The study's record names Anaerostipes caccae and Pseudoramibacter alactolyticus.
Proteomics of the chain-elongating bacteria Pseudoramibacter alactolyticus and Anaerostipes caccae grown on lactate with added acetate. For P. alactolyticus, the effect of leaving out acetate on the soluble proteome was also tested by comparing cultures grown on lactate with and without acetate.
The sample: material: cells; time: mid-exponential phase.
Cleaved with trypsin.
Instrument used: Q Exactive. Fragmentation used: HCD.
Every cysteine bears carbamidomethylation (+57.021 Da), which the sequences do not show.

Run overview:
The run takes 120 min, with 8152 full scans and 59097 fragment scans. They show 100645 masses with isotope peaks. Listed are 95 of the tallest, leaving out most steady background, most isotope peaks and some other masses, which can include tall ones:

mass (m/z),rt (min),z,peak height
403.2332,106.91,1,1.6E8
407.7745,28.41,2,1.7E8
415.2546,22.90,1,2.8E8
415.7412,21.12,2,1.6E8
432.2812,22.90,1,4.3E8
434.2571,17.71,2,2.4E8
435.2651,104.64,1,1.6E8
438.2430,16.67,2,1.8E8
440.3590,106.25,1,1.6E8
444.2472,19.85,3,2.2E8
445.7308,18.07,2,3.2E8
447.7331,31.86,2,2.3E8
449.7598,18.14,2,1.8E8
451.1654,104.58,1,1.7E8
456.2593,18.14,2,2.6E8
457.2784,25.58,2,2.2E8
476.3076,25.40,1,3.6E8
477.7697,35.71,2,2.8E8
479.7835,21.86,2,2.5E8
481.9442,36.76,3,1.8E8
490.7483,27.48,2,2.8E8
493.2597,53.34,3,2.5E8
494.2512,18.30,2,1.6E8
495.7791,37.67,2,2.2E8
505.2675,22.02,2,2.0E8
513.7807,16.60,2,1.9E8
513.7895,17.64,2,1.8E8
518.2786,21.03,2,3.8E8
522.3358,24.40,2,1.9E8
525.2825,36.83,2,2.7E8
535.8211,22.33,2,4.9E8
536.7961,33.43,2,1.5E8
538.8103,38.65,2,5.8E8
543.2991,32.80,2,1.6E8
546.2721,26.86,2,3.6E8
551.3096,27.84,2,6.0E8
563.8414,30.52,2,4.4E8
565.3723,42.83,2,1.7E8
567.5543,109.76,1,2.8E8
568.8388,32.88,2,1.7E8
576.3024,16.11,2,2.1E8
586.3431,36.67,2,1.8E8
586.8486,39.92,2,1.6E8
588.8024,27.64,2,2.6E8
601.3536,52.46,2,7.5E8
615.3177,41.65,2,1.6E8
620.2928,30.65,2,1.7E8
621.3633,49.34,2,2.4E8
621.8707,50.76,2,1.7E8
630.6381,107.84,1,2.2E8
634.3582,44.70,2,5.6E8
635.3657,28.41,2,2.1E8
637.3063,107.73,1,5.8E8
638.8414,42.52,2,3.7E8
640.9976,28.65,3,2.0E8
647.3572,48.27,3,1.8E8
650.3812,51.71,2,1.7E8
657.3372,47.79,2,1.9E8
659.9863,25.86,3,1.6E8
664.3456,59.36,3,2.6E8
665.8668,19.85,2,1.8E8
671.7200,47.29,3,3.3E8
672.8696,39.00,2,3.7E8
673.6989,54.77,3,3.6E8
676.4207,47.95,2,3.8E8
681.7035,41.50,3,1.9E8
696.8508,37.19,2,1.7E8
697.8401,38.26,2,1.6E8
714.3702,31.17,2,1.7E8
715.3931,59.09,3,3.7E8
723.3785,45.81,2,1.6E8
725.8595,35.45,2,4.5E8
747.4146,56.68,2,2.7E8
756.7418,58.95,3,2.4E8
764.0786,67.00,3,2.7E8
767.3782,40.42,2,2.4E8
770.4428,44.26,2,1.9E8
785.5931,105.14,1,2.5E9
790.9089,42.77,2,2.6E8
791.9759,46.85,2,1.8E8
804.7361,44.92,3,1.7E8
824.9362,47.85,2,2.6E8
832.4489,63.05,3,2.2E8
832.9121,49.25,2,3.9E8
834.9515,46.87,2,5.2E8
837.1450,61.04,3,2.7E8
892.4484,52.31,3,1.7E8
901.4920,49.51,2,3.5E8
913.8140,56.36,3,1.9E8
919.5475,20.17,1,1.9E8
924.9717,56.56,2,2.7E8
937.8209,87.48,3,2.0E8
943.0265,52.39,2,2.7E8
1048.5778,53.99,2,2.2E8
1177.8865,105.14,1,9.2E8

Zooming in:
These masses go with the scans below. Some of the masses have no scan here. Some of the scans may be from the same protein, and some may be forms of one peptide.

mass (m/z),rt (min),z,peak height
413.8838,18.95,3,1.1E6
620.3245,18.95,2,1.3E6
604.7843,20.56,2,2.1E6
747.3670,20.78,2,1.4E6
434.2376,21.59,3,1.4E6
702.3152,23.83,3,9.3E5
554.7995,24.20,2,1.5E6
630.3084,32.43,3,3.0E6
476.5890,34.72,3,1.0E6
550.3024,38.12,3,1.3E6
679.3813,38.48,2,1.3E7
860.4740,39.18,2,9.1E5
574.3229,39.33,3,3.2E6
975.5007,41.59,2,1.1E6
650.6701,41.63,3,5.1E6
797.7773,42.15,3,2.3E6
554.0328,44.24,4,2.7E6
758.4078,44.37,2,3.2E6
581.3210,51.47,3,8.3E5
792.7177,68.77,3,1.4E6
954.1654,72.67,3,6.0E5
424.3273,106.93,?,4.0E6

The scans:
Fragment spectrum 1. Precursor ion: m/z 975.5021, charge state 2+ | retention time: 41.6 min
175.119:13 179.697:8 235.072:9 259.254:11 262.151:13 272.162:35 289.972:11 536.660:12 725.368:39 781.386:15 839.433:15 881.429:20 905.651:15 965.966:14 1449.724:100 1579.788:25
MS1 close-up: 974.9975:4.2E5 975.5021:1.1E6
Proposed peptide: TGIVEPDEKVVEYVESR as its M+1 isotope (highly likely, 90%)
Peak annotations:
175.119 13 y_1
179.697 8 unassigned
235.072 9 unassigned
259.254 11 unassigned
262.151 13 y_2
272.162 35 b_3
289.972 11 unassigned
536.660 12 unassigned
725.368 39 y_12(2+)
781.386 15 y_13-17(2+)
839.433 15 y_14(2+)
881.429 20 y_7
905.651 15 unassigned
965.966 14 unassigned
1449.724 100 y_12
1579.788 25 unassigned

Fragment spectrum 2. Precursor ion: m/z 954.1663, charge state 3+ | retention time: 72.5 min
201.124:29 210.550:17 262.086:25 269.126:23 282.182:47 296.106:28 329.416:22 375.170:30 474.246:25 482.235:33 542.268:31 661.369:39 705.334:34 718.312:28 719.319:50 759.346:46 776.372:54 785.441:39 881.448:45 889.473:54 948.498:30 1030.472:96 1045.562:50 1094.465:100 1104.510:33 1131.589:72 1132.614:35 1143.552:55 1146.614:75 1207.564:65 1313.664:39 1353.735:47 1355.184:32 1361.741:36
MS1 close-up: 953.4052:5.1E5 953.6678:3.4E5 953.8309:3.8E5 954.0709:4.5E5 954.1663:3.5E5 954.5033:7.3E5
Proposed peptide: NM[Oxidation]LVAQSGGPSAAINATITGVIDAGLASSR as its M+2 isotope (highly likely, 90%)
Peak annotations:
201.124 29 unassigned
210.550 17 unassigned
262.086 25 b_2
269.126 23 unassigned
282.182 47 unassigned
296.106 28 unassigned
329.416 22 unassigned
375.170 30 b_3
474.246 25 b_4
482.235 33 unassigned
542.268 31 unassigned
661.369 39 y_7
705.334 34 unassigned
718.312 28 unassigned
719.319 50 unassigned
759.346 46 unassigned
776.372 54 unassigned
785.441 39 unassigned
881.448 45 unassigned
889.473 54 y_9
948.498 30 unassigned
1030.472 96 unassigned
1045.562 50 y_11
1094.465 100 unassigned
1104.510 33 unassigned
1131.589 72 unassigned
1132.614 35 unassigned
1143.552 55 unassigned
1146.614 75 y_12
1207.564 65 unassigned
1313.664 39 b_14
1353.735 47 unassigned
1355.184 32 unassigned
1361.741 36 unassigned

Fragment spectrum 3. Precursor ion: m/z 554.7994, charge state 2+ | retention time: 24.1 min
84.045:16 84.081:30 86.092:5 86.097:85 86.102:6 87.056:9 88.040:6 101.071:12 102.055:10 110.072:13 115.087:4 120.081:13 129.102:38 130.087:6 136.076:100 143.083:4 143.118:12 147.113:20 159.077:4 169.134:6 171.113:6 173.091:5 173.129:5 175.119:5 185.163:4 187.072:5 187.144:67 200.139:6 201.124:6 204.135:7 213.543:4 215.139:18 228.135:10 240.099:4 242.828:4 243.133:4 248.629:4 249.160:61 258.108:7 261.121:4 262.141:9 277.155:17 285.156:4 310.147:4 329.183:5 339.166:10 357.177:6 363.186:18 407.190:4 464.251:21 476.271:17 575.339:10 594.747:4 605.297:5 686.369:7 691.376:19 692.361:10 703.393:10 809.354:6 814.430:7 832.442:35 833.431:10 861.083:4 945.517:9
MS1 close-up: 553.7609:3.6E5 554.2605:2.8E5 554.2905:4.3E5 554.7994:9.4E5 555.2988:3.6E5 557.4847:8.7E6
Proposed peptide: YLEQVITDK (almost certain, 99%)
Peak annotations:
84.045 16 imm E-18
84.081 30 imm K-17
86.092 5 unassigned
86.097 85 imm L/I
86.102 6 unassigned
87.056 9 unassigned
88.040 6 imm D
101.071 12 imm Q
102.055 10 imm E
110.072 13 unassigned
115.087 4 unassigned
120.081 13 unassigned
129.102 38 y_1-18
130.087 6 y_1-17
136.076 100 imm Y
143.083 4 unassigned
143.118 12 unassigned
147.113 20 y_1
159.077 4 unassigned
169.134 6 unassigned
171.113 6 unassigned
173.091 5 unassigned
173.129 5 unassigned
175.119 5 unassigned
185.163 4 unassigned
187.072 5 unassigned
187.144 67 internal-IT-28
200.139 6 internal-QV-28
201.124 6 unassigned
204.135 7 unassigned
213.543 4 unassigned
215.139 18 internal-IT
228.135 10 internal-QV
240.099 4 internal-EQ-18
242.828 4 unassigned
243.133 4 internal-LE
248.629 4 unassigned
249.160 61 a_2
258.108 7 internal-EQ
261.121 4 unassigned
262.141 9 y_2
277.155 17 b_2
285.156 4 unassigned
310.147 4 unassigned
329.183 5 unassigned
339.166 10 internal-EQV-18
357.177 6 internal-EQV
363.186 18 y_3
407.190 4 unassigned
464.251 21 unassigned
476.271 17 y_4
575.339 10 y_5
594.747 4 unassigned
605.297 5 unassigned
686.369 7 y_6-17
691.376 19 unassigned
692.361 10 unassigned
703.393 10 y_6
809.354 6 unassigned
814.430 7 y_7-18
832.442 35 y_7
833.431 10 unassigned
861.083 4 unassigned
945.517 9 y_8

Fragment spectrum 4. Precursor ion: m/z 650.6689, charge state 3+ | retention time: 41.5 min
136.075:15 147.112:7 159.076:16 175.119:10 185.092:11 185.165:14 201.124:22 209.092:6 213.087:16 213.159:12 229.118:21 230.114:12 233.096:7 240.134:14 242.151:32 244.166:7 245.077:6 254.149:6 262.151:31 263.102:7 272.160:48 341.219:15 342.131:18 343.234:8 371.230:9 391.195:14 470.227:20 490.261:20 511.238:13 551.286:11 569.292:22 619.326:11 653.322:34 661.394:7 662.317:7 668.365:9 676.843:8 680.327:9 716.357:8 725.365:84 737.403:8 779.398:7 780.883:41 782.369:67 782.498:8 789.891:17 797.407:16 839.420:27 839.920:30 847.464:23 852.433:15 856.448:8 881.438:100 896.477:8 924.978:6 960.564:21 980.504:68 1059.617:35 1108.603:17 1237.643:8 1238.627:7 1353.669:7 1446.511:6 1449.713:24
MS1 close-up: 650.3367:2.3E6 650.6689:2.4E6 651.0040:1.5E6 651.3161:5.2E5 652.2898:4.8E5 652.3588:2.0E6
Proposed peptide: TGIVEPDEKVVEYVESR as its M+1 isotope (almost certain, 99%)
Peak annotations:
136.075 15 imm Y
147.112 7 unassigned
159.076 16 b_2
175.119 10 y_1
185.092 11 internal-PD-28
185.165 14 internal-IV-28
201.124 22 internal-VE-28
209.092 6 unassigned
213.087 16 internal-PD
213.159 12 internal-IV
229.118 21 internal-VE
230.114 12 unassigned
233.096 7 unassigned
240.134 14 unassigned
242.151 32 unassigned
244.166 7 a_3
245.077 6 internal-DE
254.149 6 b_3-18
262.151 31 y_2
263.102 7 unassigned
272.160 48 b_3
341.219 15 unassigned
342.131 18 internal-EPD
343.234 8 a_4
371.230 9 b_4
391.195 14 y_3
470.227 20 internal-PDEK
490.261 20 y_4
511.238 13 unassigned
551.286 11 unassigned
569.292 22 internal-PDEKV
619.326 11 y_10(2+)
653.322 34 y_5
661.394 7 unassigned
662.317 7 unassigned
668.365 9 internal-PDEKVV
676.843 8 y_11(2+)
680.327 9 unassigned
716.357 8 y_12-18(2+)
725.365 84 y_12(2+)
737.403 8 unassigned
779.398 7 unassigned
780.883 41 y_13-18(2+)
782.369 67 y_6
782.498 8 unassigned
789.891 17 y_13(2+)
797.407 16 unassigned
839.420 27 y_14(2+)
839.920 30 y_14(2+) 13C
847.464 23 unassigned
852.433 15 unassigned
856.448 8 unassigned
881.438 100 y_7
896.477 8 unassigned
924.978 6 unassigned
960.564 21 unassigned
980.504 68 y_8
1059.617 35 unassigned
1108.603 17 y_9
1237.643 8 y_10
1238.627 7 unassigned
1353.669 7 unassigned
1446.511 6 unassigned
1449.713 24 y_12

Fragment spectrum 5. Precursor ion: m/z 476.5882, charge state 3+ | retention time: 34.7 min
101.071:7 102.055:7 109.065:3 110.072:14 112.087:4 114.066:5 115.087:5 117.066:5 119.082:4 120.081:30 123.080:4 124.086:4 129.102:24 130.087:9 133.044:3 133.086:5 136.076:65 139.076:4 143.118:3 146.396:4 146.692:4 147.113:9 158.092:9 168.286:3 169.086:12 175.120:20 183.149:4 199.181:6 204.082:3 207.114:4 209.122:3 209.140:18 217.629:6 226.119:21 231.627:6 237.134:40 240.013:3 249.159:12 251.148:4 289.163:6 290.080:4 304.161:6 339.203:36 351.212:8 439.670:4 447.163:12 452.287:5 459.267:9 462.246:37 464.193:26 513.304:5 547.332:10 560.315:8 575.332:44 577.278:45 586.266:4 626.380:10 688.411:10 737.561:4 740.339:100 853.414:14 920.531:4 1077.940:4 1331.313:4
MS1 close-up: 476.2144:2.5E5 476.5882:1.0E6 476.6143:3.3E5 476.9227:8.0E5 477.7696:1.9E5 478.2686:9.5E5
Proposed peptide: HVPQLIYLCER (almost certain, 99%)
Peak annotations:
101.071 7 imm Q
102.055 7 imm E
109.065 3 unassigned
110.072 14 imm H
112.087 4 imm R-17
114.066 5 unassigned
115.087 5 unassigned
117.066 5 unassigned
119.082 4 unassigned
120.081 30 unassigned
123.080 4 unassigned
124.086 4 unassigned
129.102 24 unassigned
130.087 9 unassigned
133.044 3 imm C(cam)
133.086 5 unassigned
136.076 65 imm Y
139.076 4 unassigned
143.118 3 unassigned
146.396 4 unassigned
146.692 4 unassigned
147.113 9 unassigned
158.092 9 y_1-17
168.286 3 unassigned
169.086 12 unassigned
175.120 20 y_1
183.149 4 unassigned
199.181 6 unassigned
204.082 3 unassigned
207.114 4 unassigned
209.122 3 unassigned
209.140 18 a_2
217.629 6 unassigned
226.119 21 internal-PQ
231.627 6 b_4(2+)
237.134 40 b_2
240.013 3 unassigned
249.159 12 unassigned
251.148 4 unassigned
289.163 6 unassigned
290.080 4 internal-CE
304.161 6 y_2
339.203 36 internal-PQL
351.212 8 unassigned
439.670 4 unassigned
447.163 12 y_3-17
452.287 5 internal-PQLI
459.267 9 unassigned
462.246 37 b_4
464.193 26 y_3
513.304 5 unassigned
547.332 10 a_5
560.315 8 unassigned
575.332 44 b_5
577.278 45 y_4
586.266 4 unassigned
626.380 10 unassigned
688.411 10 b_6
737.561 4 unassigned
740.339 100 y_5
853.414 14 y_6
920.531 4 unassigned
1077.940 4 unassigned
1331.313 4 unassigned

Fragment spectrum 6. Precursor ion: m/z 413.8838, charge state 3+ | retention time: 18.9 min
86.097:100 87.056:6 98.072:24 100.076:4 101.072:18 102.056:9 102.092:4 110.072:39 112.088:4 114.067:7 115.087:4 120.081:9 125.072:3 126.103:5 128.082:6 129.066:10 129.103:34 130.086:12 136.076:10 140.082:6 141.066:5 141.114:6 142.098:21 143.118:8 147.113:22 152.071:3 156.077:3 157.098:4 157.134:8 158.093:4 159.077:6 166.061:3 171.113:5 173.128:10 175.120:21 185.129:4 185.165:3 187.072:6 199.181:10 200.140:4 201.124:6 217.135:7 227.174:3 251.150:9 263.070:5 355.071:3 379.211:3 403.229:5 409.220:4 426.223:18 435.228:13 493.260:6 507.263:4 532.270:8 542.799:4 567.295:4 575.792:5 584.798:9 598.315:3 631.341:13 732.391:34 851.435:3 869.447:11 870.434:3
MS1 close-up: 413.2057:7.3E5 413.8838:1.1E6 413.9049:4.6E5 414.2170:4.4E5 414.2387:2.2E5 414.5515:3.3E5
Proposed peptide: AGEIHTVELDR (almost certain, 99%)
Peak annotations:
86.097 100 imm L/I
87.056 6 unassigned
98.072 24 unassigned
100.076 4 unassigned
101.072 18 a_2
102.056 9 imm E
102.092 4 unassigned
110.072 39 imm H
112.088 4 imm R-17
114.067 7 unassigned
115.087 4 unassigned
120.081 9 unassigned
125.072 3 unassigned
126.103 5 unassigned
128.082 6 unassigned
129.066 10 b_2
129.103 34 unassigned
130.086 12 unassigned
136.076 10 unassigned
140.082 6 unassigned
141.066 5 unassigned
141.114 6 unassigned
142.098 21 unassigned
143.118 8 unassigned
147.113 22 unassigned
152.071 3 unassigned
156.077 3 unassigned
157.098 4 unassigned
157.134 8 unassigned
158.093 4 y_1-17
159.077 6 internal-GE-28
166.061 3 unassigned
171.113 5 unassigned
173.128 10 internal-TV-28
175.120 21 y_1
185.129 4 unassigned
185.165 3 unassigned
187.072 6 internal-GE
199.181 10 unassigned
200.140 4 unassigned
201.124 6 internal-TV
217.135 7 unassigned
227.174 3 unassigned
251.150 9 internal-IH
263.070 5 unassigned
355.071 3 unassigned
379.211 3 unassigned
403.229 5 y_3
409.220 4 unassigned
426.223 18 y_7-18(2+)
435.228 13 y_7(2+)
493.260 6 unassigned
507.263 4 unassigned
532.270 8 y_4
542.799 4 unassigned
567.295 4 unassigned
575.792 5 y_10-18(2+)
584.798 9 y_10(2+)
598.315 3 unassigned
631.341 13 y_5
732.391 34 y_6
851.435 3 y_7-18
869.447 11 y_7
870.434 3 unassigned

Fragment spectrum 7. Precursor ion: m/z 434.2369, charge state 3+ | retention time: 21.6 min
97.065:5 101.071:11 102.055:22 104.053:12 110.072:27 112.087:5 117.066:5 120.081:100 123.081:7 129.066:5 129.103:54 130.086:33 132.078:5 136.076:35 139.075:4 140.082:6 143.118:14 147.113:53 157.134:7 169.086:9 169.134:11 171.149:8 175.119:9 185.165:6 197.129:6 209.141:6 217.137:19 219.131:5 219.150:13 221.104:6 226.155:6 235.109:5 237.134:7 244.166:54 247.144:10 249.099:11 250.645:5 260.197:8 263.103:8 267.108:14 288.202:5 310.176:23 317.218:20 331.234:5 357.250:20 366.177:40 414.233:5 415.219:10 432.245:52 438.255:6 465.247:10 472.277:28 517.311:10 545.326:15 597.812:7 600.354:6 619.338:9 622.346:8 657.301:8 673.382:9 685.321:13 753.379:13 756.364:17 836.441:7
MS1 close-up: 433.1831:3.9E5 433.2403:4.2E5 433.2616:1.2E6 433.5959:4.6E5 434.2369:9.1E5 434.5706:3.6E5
Proposed peptide: VEHVYGALN[Deamidated]GIK (almost certain, 99%)
Peak annotations:
97.065 5 unassigned
101.071 11 unassigned
102.055 22 imm E
104.053 12 unassigned
110.072 27 imm H
112.087 5 unassigned
117.066 5 unassigned
120.081 100 unassigned
123.081 7 unassigned
129.066 5 unassigned
129.103 54 y_1-18
130.086 33 y_1-17
132.078 5 unassigned
136.076 35 imm Y
139.075 4 unassigned
140.082 6 unassigned
143.118 14 unassigned
147.113 53 y_1
157.134 7 unassigned
169.086 9 unassigned
169.134 11 unassigned
171.149 8 unassigned
175.119 9 unassigned
185.165 6 unassigned
197.129 6 unassigned
209.141 6 unassigned
217.137 19 unassigned
219.131 5 unassigned
219.150 13 unassigned
221.104 6 unassigned
226.155 6 unassigned
235.109 5 unassigned
237.134 7 unassigned
244.166 54 unassigned
247.144 10 unassigned
249.099 11 unassigned
250.645 5 unassigned
260.197 8 y_2
263.103 8 unassigned
267.108 14 unassigned
288.202 5 unassigned
310.176 23 unassigned
317.218 20 y_3
331.234 5 unassigned
357.250 20 unassigned
366.177 40 b_3
414.233 5 y_4-18
415.219 10 y_4-17
432.245 52 y_4
438.255 6 unassigned
465.247 10 b_4
472.277 28 unassigned
517.311 10 unassigned
545.326 15 y_5
597.812 7 unassigned
600.354 6 unassigned
619.338 9 unassigned
622.346 8 unassigned
657.301 8 unassigned
673.382 9 y_7
685.321 13 b_6
753.379 13 unassigned
756.364 17 b_7
836.441 7 y_8

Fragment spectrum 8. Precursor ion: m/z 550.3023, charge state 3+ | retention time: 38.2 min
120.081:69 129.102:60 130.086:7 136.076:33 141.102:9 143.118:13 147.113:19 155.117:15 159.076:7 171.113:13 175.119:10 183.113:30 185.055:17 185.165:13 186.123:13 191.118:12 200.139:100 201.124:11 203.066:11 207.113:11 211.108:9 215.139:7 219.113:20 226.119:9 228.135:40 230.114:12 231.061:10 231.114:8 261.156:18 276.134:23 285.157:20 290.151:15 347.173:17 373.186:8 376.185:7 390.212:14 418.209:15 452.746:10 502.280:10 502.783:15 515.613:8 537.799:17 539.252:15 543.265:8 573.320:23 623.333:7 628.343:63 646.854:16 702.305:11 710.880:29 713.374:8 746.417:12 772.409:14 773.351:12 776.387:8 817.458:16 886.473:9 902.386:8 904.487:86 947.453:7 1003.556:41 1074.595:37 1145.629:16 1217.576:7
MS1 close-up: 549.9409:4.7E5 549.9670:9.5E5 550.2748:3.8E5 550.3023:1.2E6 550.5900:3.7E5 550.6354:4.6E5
Proposed peptide: NLGAFAAVSAIRGESGK as its M+1 isotope (almost certain, 99%)
Peak annotations:
120.081 69 imm F
129.102 60 y_1-18
130.086 7 y_1-17
136.076 33 unassigned
141.102 9 unassigned
143.118 13 internal-LG-28
147.113 19 y_1
155.117 15 unassigned
159.076 7 internal-SA
171.113 13 internal-LG
175.119 10 unassigned
183.113 30 unassigned
185.055 17 unassigned
185.165 13 unassigned
186.123 13 y_2-18
191.118 12 internal-AF-28
200.139 100 a_2
201.124 11 unassigned
203.066 11 unassigned
207.113 11 unassigned
211.108 9 b_2-17
215.139 7 unassigned
219.113 20 internal-AF
226.119 9 unassigned
228.135 40 b_2
230.114 12 y_5-18(2+)
231.061 10 unassigned
231.114 8 unassigned
261.156 18 unassigned
276.134 23 internal-GAF
285.157 20 b_3
290.151 15 internal-AFA
347.173 17 internal-GAFA
373.186 8 unassigned
376.185 7 unassigned
390.212 14 unassigned
418.209 15 unassigned
452.746 10 y_9(2+)
502.280 10 y_10(2+)
502.783 15 y_10(2+) 13C
515.613 8 unassigned
537.799 17 y_11(2+)
539.252 15 unassigned
543.265 8 unassigned
573.320 23 y_12(2+)
623.333 7 unassigned
628.343 63 unassigned
646.854 16 y_13(2+)
702.305 11 unassigned
710.880 29 y_15(2+)
713.374 8 unassigned
746.417 12 y_7
772.409 14 unassigned
773.351 12 unassigned
776.387 8 unassigned
817.458 16 y_8
886.473 9 y_9-18
902.386 8 unassigned
904.487 86 y_9
947.453 7 unassigned
1003.556 41 y_10
1074.595 37 y_11
1145.629 16 y_12
1217.576 7 unassigned

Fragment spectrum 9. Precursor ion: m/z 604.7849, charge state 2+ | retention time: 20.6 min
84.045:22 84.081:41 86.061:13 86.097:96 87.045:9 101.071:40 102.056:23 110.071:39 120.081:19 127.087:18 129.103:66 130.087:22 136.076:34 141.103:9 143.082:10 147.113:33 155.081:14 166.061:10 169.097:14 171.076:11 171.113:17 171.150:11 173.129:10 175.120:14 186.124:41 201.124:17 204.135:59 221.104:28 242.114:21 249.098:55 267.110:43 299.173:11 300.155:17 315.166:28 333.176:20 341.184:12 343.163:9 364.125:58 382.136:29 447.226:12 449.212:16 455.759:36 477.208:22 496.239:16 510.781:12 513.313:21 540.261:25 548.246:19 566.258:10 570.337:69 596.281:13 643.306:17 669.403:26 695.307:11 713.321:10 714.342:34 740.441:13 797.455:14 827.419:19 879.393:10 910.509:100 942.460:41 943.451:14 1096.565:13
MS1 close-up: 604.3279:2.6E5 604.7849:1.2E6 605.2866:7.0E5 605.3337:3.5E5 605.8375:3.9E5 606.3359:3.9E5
Proposed peptide: EHDIAFYEGK (almost certain, 99%)
Peak annotations:
84.045 22 imm E-18
84.081 41 imm K-17
86.061 13 unassigned
86.097 96 imm L/I
87.045 9 unassigned
101.071 40 unassigned
102.056 23 a_1
110.071 39 imm H
120.081 19 imm F
127.087 18 unassigned
129.103 66 y_1-18
130.087 22 y_1-17
136.076 34 imm Y
141.103 9 unassigned
143.082 10 unassigned
147.113 33 y_1
155.081 14 unassigned
166.061 10 unassigned
169.097 14 unassigned
171.076 11 unassigned
171.113 17 unassigned
171.150 11 unassigned
173.129 10 unassigned
175.120 14 unassigned
186.124 41 y_2-18
201.124 17 unassigned
204.135 59 y_2
221.104 28 unassigned
242.114 21 unassigned
249.098 55 b_2-18
267.110 43 b_2
299.173 11 unassigned
300.155 17 internal-DIA
315.166 28 y_3-18
333.176 20 y_3
341.184 12 unassigned
343.163 9 unassigned
364.125 58 b_3-18
382.136 29 b_3
447.226 12 internal-DIAF
449.212 16 unassigned
455.759 36 unassigned
477.208 22 b_4-18
496.239 16 y_4
510.781 12 unassigned
513.313 21 unassigned
540.261 25 y_9(2+)
548.246 19 b_5-18
566.258 10 b_5
570.337 69 unassigned
596.281 13 precursor-17(2+)
643.306 17 y_5
669.403 26 unassigned
695.307 11 b_6-18
713.321 10 b_6
714.342 34 y_6
740.441 13 unassigned
797.455 14 unassigned
827.419 19 y_7
879.393 10 unassigned
910.509 100 unassigned
942.460 41 y_8
943.451 14 unassigned
1096.565 13 unassigned

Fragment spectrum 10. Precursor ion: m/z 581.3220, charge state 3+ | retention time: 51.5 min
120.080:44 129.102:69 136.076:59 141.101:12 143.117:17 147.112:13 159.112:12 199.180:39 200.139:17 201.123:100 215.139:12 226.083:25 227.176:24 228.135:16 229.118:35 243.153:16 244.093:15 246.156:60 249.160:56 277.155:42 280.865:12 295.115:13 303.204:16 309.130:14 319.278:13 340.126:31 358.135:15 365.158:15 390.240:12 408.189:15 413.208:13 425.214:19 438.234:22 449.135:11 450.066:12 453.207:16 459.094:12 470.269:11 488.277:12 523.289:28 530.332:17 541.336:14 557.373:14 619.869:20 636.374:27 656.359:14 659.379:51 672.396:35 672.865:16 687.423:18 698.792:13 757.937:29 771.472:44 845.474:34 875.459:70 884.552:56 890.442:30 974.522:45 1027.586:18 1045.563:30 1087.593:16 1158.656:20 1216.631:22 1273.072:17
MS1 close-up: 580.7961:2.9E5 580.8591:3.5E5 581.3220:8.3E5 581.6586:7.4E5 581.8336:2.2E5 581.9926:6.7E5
Proposed peptide: ENNIIIAVSEGLKDAR (almost certain, 99%)
Peak annotations:
120.080 44 unassigned
129.102 69 unassigned
136.076 59 unassigned
141.101 12 unassigned
143.117 17 unassigned
147.112 13 unassigned
159.112 12 unassigned
199.180 39 unassigned
200.139 17 unassigned
201.123 100 unassigned
215.139 12 unassigned
226.083 25 b_2-18
227.176 24 unassigned
228.135 16 unassigned
229.118 35 unassigned
243.153 16 unassigned
244.093 15 b_2
246.156 60 y_2
249.160 56 unassigned
277.155 42 unassigned
280.865 12 unassigned
295.115 13 unassigned
303.204 16 unassigned
309.130 14 unassigned
319.278 13 unassigned
340.126 31 b_3-18
358.135 15 b_3
365.158 15 unassigned
390.240 12 unassigned
408.189 15 unassigned
413.208 13 unassigned
425.214 19 unassigned
438.234 22 y_8(2+)
449.135 11 unassigned
450.066 12 unassigned
453.207 16 b_4-18
459.094 12 unassigned
470.269 11 unassigned
488.277 12 unassigned
523.289 28 y_10(2+)
530.332 17 unassigned
541.336 14 unassigned
557.373 14 unassigned
619.869 20 unassigned
636.374 27 y_12(2+)
656.359 14 unassigned
659.379 51 y_6
672.396 35 unassigned
672.865 16 unassigned
687.423 18 unassigned
698.792 13 unassigned
757.937 29 unassigned
771.472 44 unassigned
845.474 34 unassigned
875.459 70 y_8
884.552 56 unassigned
890.442 30 unassigned
974.522 45 y_9
1027.586 18 unassigned
1045.563 30 y_10
1087.593 16 unassigned
1158.656 20 y_11
1216.631 22 unassigned
1273.072 17 unassigned

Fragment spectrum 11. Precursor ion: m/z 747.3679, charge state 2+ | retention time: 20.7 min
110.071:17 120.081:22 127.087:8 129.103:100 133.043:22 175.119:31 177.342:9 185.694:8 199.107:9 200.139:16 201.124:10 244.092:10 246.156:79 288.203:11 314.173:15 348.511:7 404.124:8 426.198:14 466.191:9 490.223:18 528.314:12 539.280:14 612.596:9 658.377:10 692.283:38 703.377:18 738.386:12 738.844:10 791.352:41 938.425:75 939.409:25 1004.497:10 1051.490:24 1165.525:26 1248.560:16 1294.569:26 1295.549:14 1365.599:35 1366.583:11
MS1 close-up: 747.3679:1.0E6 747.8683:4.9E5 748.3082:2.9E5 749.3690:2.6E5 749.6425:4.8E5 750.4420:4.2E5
Proposed peptide: KAENLFVSDEDAR (almost certain, 99%)
Peak annotations:
110.071 17 unassigned
120.081 22 imm F
127.087 8 unassigned
129.103 100 unassigned
133.043 22 unassigned
175.119 31 y_1
177.342 9 unassigned
185.694 8 unassigned
199.107 9 unassigned
200.139 16 b_2
201.124 10 unassigned
244.092 10 internal-EN
246.156 79 y_2
288.203 11 unassigned
314.173 15 unassigned
348.511 7 unassigned
404.124 8 unassigned
426.198 14 b_4-17
466.191 9 unassigned
490.223 18 y_4
528.314 12 unassigned
539.280 14 b_5-17
612.596 9 unassigned
658.377 10 unassigned
692.283 38 y_6
703.377 18 b_6
738.386 12 unassigned
738.844 10 precursor-17(2+)
791.352 41 y_7
938.425 75 y_8
939.409 25 unassigned
1004.497 10 b_9
1051.490 24 y_9
1165.525 26 unassigned
1248.560 16 b_11
1294.569 26 y_11
1295.549 14 unassigned
1365.599 35 unassigned
1366.583 11 unassigned

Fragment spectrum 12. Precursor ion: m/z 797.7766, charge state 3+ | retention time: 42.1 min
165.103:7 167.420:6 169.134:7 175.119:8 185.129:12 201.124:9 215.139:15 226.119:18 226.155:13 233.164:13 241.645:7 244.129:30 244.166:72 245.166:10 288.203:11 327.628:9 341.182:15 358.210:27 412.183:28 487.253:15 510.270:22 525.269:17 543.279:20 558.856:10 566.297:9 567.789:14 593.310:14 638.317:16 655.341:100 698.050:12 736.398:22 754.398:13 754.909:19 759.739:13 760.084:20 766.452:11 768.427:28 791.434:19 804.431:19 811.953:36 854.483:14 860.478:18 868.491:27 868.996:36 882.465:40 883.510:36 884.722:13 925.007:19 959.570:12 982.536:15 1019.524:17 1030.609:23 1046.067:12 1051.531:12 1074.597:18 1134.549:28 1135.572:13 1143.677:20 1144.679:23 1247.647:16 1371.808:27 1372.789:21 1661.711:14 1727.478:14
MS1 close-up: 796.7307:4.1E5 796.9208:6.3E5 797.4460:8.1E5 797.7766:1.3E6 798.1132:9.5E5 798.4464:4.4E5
Proposed peptide: IADKDKLVFIIDHNIPAENPK as its M+1 isotope (almost certain, 99%)
Peak annotations:
165.103 7 unassigned
167.420 6 unassigned
169.134 7 unassigned
175.119 8 unassigned
185.129 12 b_2
201.124 9 unassigned
215.139 15 unassigned
226.119 18 unassigned
226.155 13 y_2-18
233.164 13 unassigned
241.645 7 unassigned
244.129 30 y_4(2+)
244.166 72 y_2
245.166 10 unassigned
288.203 11 unassigned
327.628 9 unassigned
341.182 15 y_3-17
358.210 27 y_3
412.183 28 internal-PAEN
487.253 15 y_4
510.270 22 y_9(2+)
525.269 17 b_5-18
543.279 20 b_5
558.856 10 unassigned
566.297 9 unassigned
567.789 14 y_10(2+)
593.310 14 unassigned
638.317 16 y_6-17
655.341 100 y_6
698.050 12 unassigned
736.398 22 unassigned
754.398 13 y_13(2+)
754.909 19 unassigned
759.739 13 unassigned
760.084 20 unassigned
766.452 11 b_7-18
768.427 28 y_7
791.434 19 precursor-18(3+)
804.431 19 unassigned
811.953 36 b_14(2+)
854.483 14 unassigned
860.478 18 y_15(2+)
868.491 27 b_15(2+)
868.996 36 b_15(2+) 13C
882.465 40 y_8
883.510 36 b_8
884.722 13 unassigned
925.007 19 unassigned
959.570 12 unassigned
982.536 15 unassigned
1019.524 17 y_9
1030.609 23 b_9
1046.067 12 y_18(2+)
1051.531 12 unassigned
1074.597 18 unassigned
1134.549 28 y_10
1135.572 13 unassigned
1143.677 20 b_10
1144.679 23 b_10 13C
1247.647 16 y_11
1371.808 27 b_12
1372.789 21 unassigned
1661.711 14 unassigned
1727.478 14 unassigned

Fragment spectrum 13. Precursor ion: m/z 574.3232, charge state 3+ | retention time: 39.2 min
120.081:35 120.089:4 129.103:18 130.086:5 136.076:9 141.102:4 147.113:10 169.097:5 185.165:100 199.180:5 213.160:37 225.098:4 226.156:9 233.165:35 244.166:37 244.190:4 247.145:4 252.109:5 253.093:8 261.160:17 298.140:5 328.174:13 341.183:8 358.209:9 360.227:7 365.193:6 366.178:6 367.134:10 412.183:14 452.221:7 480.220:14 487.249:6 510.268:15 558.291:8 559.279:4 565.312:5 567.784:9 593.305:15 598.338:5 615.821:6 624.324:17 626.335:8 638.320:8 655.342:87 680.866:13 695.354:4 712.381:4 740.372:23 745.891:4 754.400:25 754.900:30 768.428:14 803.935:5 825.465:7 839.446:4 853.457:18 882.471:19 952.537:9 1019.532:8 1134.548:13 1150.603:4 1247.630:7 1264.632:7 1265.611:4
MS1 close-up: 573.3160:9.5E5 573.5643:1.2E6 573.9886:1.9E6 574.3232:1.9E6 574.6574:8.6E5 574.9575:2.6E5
Proposed peptide: LVFIIDHNIPAENPK as its M+1 isotope (almost certain, 99%)
Peak annotations:
120.081 35 imm F
120.089 4 unassigned
129.103 18 y_1-18
130.086 5 y_1-17
136.076 9 unassigned
141.102 4 internal-PA-28
147.113 10 y_1
169.097 5 internal-PA
185.165 100 a_2
199.180 5 unassigned
213.160 37 b_2
225.098 4 internal-DH-28
226.156 9 y_2-18
233.165 35 internal-FI-28
244.166 37 y_2
244.190 4 unassigned
247.145 4 internal-VF
252.109 5 internal-HN
253.093 8 internal-DH
261.160 17 internal-FI
298.140 5 internal-PAE
328.174 13 y_6(2+)
341.183 8 y_3-17
358.209 9 y_3
360.227 7 b_3
365.193 6 internal-HNI
366.178 6 internal-IDH
367.134 10 internal-DHN
412.183 14 internal-PAEN
452.221 7 unassigned
480.220 14 internal-IDHN
487.249 6 y_4
510.268 15 y_9(2+)
558.291 8 y_5
559.279 4 unassigned
565.312 5 unassigned
567.784 9 y_10(2+)
593.305 15 unassigned
598.338 5 unassigned
615.821 6 unassigned
624.324 17 y_11(2+)
626.335 8 unassigned
638.320 8 y_6-17
655.342 87 y_6
680.866 13 y_12(2+)
695.354 4 unassigned
712.381 4 unassigned
740.372 23 unassigned
745.891 4 y_13-17(2+)
754.400 25 y_13(2+)
754.900 30 y_13(2+) 13C
768.428 14 y_7
803.935 5 y_14(2+)
825.465 7 unassigned
839.446 4 unassigned
853.457 18 unassigned
882.471 19 y_8
952.537 9 b_8
1019.532 8 y_9
1134.548 13 y_10
1150.603 4 unassigned
1247.630 7 y_11
1264.632 7 unassigned
1265.611 4 unassigned

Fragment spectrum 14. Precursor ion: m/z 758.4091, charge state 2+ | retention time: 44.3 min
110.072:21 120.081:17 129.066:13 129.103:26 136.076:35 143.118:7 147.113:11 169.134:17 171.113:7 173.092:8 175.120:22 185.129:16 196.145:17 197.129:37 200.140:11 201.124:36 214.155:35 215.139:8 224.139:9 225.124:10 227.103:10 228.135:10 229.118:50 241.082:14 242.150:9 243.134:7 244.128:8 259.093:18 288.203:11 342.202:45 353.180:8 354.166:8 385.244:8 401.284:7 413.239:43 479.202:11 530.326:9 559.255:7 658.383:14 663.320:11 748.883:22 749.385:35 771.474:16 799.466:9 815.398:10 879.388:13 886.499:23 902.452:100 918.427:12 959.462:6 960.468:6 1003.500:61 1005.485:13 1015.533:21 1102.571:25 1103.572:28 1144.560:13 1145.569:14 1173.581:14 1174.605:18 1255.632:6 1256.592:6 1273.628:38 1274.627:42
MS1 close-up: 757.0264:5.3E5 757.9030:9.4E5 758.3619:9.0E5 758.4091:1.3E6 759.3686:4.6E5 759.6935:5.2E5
Proposed peptide: DLLAVTPAAALGSCR as its M+1 isotope (almost certain, 99%)
Peak annotations:
110.072 21 unassigned
120.081 17 unassigned
129.066 13 unassigned
129.103 26 unassigned
136.076 35 unassigned
143.118 7 unassigned
147.113 11 unassigned
169.134 17 unassigned
171.113 7 unassigned
173.092 8 unassigned
175.120 22 y_1
185.129 16 unassigned
196.145 17 unassigned
197.129 37 unassigned
200.140 11 unassigned
201.124 36 a_2
214.155 35 unassigned
215.139 8 unassigned
224.139 9 unassigned
225.124 10 unassigned
227.103 10 unassigned
228.135 10 unassigned
229.118 50 b_2
241.082 14 unassigned
242.150 9 internal-ALG
243.134 7 unassigned
244.128 8 unassigned
259.093 18 unassigned
288.203 11 unassigned
342.202 45 b_3
353.180 8 unassigned
354.166 8 unassigned
385.244 8 a_4
401.284 7 unassigned
413.239 43 b_4
479.202 11 y_4
530.326 9 unassigned
559.255 7 unassigned
658.383 14 unassigned
663.320 11 y_6
748.883 22 unassigned
749.385 35 precursor-17(2+)
771.474 16 unassigned
799.466 9 unassigned
815.398 10 unassigned
879.388 13 unassigned
886.499 23 unassigned
902.452 100 y_9
918.427 12 unassigned
959.462 6 unassigned
960.468 6 unassigned
1003.500 61 y_10
1005.485 13 unassigned
1015.533 21 unassigned
1102.571 25 y_11
1103.572 28 y_11 13C
1144.560 13 unassigned
1145.569 14 unassigned
1173.581 14 unassigned
1174.605 18 unassigned
1255.632 6 unassigned
1256.592 6 unassigned
1273.628 38 unassigned
1274.627 42 unassigned

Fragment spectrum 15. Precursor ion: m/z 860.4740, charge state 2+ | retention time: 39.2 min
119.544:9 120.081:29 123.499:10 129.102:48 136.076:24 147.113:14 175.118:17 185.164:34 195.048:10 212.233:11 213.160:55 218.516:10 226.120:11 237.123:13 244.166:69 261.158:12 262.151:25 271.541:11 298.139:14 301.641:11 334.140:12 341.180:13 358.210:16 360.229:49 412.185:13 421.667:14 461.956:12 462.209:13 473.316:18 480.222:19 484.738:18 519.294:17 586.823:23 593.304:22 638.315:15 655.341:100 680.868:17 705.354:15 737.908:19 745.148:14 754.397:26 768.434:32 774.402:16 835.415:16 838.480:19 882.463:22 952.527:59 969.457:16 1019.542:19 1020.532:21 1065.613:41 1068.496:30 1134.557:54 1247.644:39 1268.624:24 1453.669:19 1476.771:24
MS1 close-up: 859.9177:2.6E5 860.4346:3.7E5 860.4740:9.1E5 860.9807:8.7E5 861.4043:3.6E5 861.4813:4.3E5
Proposed peptide: LVFIIDHNIPAENPK (almost certain, 99%)
Peak annotations:
119.544 9 unassigned
120.081 29 imm F
123.499 10 unassigned
129.102 48 y_1-18
136.076 24 unassigned
147.113 14 y_1
175.118 17 unassigned
185.164 34 a_2
195.048 10 unassigned
212.233 11 unassigned
213.160 55 b_2
218.516 10 unassigned
226.120 11 unassigned
237.123 13 unassigned
244.166 69 y_2
261.158 12 internal-FI
262.151 25 unassigned
271.541 11 unassigned
298.139 14 internal-PAE
301.641 11 unassigned
334.140 12 unassigned
341.180 13 y_3-17
358.210 16 y_3
360.229 49 b_3
412.185 13 internal-PAEN
421.667 14 unassigned
461.956 12 unassigned
462.209 13 unassigned
473.316 18 b_4
480.222 19 internal-IDHN
484.738 18 unassigned
519.294 17 unassigned
586.823 23 unassigned
593.304 22 unassigned
638.315 15 y_6-17
655.341 100 y_6
680.868 17 y_12(2+)
705.354 15 unassigned
737.908 19 unassigned
745.148 14 unassigned
754.397 26 y_13(2+)
768.434 32 y_7
774.402 16 unassigned
835.415 16 unassigned
838.480 19 b_7
882.463 22 y_8
952.527 59 b_8
969.457 16 unassigned
1019.542 19 y_9
1020.532 21 unassigned
1065.613 41 b_9
1068.496 30 unassigned
1134.557 54 y_10
1247.644 39 y_11
1268.624 24 unassigned
1453.669 19 unassigned
1476.771 24 b_13

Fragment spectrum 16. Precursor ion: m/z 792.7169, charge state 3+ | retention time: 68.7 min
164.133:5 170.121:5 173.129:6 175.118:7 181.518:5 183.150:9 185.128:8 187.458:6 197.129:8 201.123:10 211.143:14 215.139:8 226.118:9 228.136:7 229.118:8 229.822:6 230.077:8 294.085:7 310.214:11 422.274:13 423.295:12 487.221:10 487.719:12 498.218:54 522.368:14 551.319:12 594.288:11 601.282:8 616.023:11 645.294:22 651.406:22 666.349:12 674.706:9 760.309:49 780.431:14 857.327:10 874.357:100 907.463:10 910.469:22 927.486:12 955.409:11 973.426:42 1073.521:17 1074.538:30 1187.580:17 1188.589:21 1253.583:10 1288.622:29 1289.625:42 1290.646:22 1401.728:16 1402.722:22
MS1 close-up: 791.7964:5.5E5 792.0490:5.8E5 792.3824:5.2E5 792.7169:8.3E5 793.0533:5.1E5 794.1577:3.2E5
Proposed peptide: not identified

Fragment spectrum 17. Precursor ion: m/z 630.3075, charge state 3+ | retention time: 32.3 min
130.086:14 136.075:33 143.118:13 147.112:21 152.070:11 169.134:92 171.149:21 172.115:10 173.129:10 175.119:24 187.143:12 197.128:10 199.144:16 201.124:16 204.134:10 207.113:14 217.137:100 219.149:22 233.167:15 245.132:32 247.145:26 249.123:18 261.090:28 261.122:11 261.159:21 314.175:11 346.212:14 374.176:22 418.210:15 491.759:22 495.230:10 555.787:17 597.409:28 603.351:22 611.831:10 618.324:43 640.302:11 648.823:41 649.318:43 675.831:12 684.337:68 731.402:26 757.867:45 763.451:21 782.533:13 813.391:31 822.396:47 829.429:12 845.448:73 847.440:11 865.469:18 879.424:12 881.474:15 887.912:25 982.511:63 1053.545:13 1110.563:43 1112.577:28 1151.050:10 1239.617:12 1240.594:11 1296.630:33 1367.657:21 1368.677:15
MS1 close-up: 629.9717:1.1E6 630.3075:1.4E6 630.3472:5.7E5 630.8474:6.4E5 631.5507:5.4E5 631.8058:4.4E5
Proposed peptide: IMEFAGEGAHNLSINER as its M+1 isotope (almost certain, 99%)
Peak annotations:
130.086 14 unassigned
136.075 33 unassigned
143.118 13 unassigned
147.112 21 unassigned
152.070 11 unassigned
169.134 92 unassigned
171.149 21 unassigned
172.115 10 unassigned
173.129 10 internal-LS-28
175.119 24 y_1
187.143 12 unassigned
197.128 10 unassigned
199.144 16 unassigned
201.124 16 internal-LS
204.134 10 unassigned
207.113 14 unassigned
217.137 100 a_2
219.149 22 unassigned
233.167 15 unassigned
245.132 32 b_2
247.145 26 unassigned
249.123 18 unassigned
261.090 28 internal-ME
261.122 11 unassigned
261.159 21 unassigned
314.175 11 unassigned
346.212 14 unassigned
374.176 22 b_3
418.210 15 y_3
491.759 22 y_8(2+)
495.230 10 unassigned
555.787 17 y_10(2+)
597.409 28 unassigned
603.351 22 unassigned
611.831 10 unassigned
618.324 43 y_5
640.302 11 y_12-17(2+)
648.823 41 y_12(2+)
649.318 43 unassigned
675.831 12 y_13-17(2+)
684.337 68 y_13(2+)
731.402 26 y_6
757.867 45 y_14(2+)
763.451 21 unassigned
782.533 13 unassigned
813.391 31 y_15-18(2+)
822.396 47 y_15(2+)
829.429 12 unassigned
845.448 73 y_7
847.440 11 unassigned
865.469 18 unassigned
879.424 12 unassigned
881.474 15 unassigned
887.912 25 y_16(2+)
982.511 63 y_8
1053.545 13 y_9
1110.563 43 y_10
1112.577 28 unassigned
1151.050 10 unassigned
1239.617 12 y_11
1240.594 11 unassigned
1296.630 33 y_12
1367.657 21 y_13
1368.677 15 unassigned

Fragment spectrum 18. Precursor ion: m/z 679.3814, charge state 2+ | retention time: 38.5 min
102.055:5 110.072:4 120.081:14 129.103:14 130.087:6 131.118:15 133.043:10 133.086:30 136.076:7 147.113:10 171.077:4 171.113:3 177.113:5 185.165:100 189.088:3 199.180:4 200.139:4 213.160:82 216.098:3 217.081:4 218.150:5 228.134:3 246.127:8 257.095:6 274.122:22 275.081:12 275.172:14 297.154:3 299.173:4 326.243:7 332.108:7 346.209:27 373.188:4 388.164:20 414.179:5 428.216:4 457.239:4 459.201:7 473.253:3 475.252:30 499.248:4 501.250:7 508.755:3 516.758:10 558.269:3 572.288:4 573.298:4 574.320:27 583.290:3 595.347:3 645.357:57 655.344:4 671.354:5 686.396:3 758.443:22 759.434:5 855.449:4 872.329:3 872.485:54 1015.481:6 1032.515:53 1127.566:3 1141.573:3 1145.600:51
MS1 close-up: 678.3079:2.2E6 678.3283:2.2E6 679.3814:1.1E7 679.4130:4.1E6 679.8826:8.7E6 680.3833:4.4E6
Proposed peptide: LVLCNLAVEAGAK (almost certain, 99%)
Peak annotations:
102.055 5 imm E
110.072 4 unassigned
120.081 14 unassigned
129.103 14 y_1-18
130.087 6 y_1-17
131.118 15 unassigned
133.043 10 imm C(cam)
133.086 30 unassigned
136.076 7 unassigned
147.113 10 y_1
171.077 4 unassigned
171.113 3 internal-AV
177.113 5 unassigned
185.165 100 a_2
189.088 3 unassigned
199.180 4 unassigned
200.139 4 y_2-18
213.160 82 b_2
216.098 3 unassigned
217.081 4 unassigned
218.150 5 y_2
228.134 3 internal-NL
246.127 8 internal-LC-28
257.095 6 unassigned
274.122 22 internal-LC
275.081 12 internal-CN
275.172 14 y_3
297.154 3 unassigned
299.173 4 internal-NLA
326.243 7 b_3
332.108 7 unassigned
346.209 27 y_4
373.188 4 internal-VLC
388.164 20 internal-LCN
414.179 5 unassigned
428.216 4 unassigned
457.239 4 y_5-18
459.201 7 internal-CNLA
473.253 3 unassigned
475.252 30 y_5
499.248 4 unassigned
501.250 7 internal-LCNL
508.755 3 unassigned
516.758 10 y_10(2+)
558.269 3 unassigned
572.288 4 unassigned
573.298 4 y_11(2+)
574.320 27 y_6
583.290 3 b_5-17
595.347 3 unassigned
645.357 57 y_7
655.344 4 unassigned
671.354 5 unassigned
686.396 3 unassigned
758.443 22 y_8
759.434 5 unassigned
855.449 4 unassigned
872.329 3 unassigned
872.485 54 y_9
1015.481 6 y_10-17
1032.515 53 y_10
1127.566 3 unassigned
1141.573 3 unassigned
1145.600 51 y_11

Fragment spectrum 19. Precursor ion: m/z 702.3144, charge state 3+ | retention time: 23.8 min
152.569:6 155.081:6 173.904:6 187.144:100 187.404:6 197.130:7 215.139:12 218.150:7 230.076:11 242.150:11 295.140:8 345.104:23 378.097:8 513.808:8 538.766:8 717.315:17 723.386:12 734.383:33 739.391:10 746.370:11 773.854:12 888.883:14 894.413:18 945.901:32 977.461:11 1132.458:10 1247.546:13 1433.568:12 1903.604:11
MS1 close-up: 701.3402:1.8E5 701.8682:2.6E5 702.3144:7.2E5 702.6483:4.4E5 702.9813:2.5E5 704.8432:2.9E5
Proposed peptide: TIDNDLGETDHCPGFGSAAK (highly likely, 90%)
Peak annotations:
152.569 6 unassigned
155.081 6 internal-PG
173.904 6 unassigned
187.144 100 a_2
187.404 6 unassigned
197.130 7 b_2-18
215.139 12 b_2
218.150 7 y_2
230.076 11 internal-DN
242.150 11 unassigned
295.140 8 unassigned
345.104 23 internal-DND
378.097 8 unassigned
513.808 8 unassigned
538.766 8 unassigned
717.315 17 y_14(2+)
723.386 12 unassigned
734.383 33 y_8
739.391 10 unassigned
746.370 11 unassigned
773.854 12 y_15(2+)
888.883 14 unassigned
894.413 18 y_9
945.901 32 y_18(2+)
977.461 11 unassigned
1132.458 10 unassigned
1247.546 13 y_12
1433.568 12 unassigned
1903.604 11 unassigned

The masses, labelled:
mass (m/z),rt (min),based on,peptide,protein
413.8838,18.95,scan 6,AGEIHTVELDR,leuC
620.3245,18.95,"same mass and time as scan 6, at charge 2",AGEIHTVELDR,leuC
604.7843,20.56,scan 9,EHDIAFYEGK,leuC
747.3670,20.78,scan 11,KAENLFVSDEDAR,leuC
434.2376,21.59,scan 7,VEHVYGALN[Deamidated]GIK,pfp
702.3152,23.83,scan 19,TIDNDLGETDHCPGFGSAAK,pfp
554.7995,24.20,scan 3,YLEQVITDK,pfp
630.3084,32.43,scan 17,IMEFAGEGAHNLSINER as its M+1 isotope,leuC
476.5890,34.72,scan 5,HVPQLIYLCER,pfp
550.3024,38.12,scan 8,NLGAFAAVSAIRGESGK as its M+1 isotope,pfp
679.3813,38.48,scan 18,LVLCNLAVEAGAK,leuC
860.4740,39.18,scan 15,LVFIIDHNIPAENPK,leuC
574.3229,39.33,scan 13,LVFIIDHNIPAENPK as its M+1 isotope,leuC
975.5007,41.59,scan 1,TGIVEPDEKVVEYVESR as its M+1 isotope,leuC
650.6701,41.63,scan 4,TGIVEPDEKVVEYVESR as its M+1 isotope,leuC
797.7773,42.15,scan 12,IADKDKLVFIIDHNIPAENPK as its M+1 isotope,leuC
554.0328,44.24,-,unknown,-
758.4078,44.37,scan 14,DLLAVTPAAALGSCR as its M+1 isotope,pfp
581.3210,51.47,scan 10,ENNIIIAVSEGLKDAR,pfp
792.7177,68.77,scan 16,unknown,-
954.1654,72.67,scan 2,NM[Oxidation]LVAQSGGPSAAINATITGVIDAGLASSR as its M+2 isotope,pfp
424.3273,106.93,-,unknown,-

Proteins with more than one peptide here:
- Scans 1, 4, 6, 9, 11, 12, 13, 15, 17 and 18: 8 peptides of 3-isopropylmalate dehydratase large subunit (leuC, B0MIT8, Anaerostipes caccae). These scans cover residues 21-31, 55-75, 89-98, 192-238 and 241-253 of its 413 residues.
- Scans 2, 3, 5, 7, 8, 10, 14 and 19: 8 peptides of Pyrophosphate--fructose 6-phosphate 1-phosphotransferase (pfp, B0MJ10, Anaerostipes caccae). These scans cover residues 3-44, 65-79, 142-161, 208-218, 236-251, 278-286 and 317-333 of its 406 residues.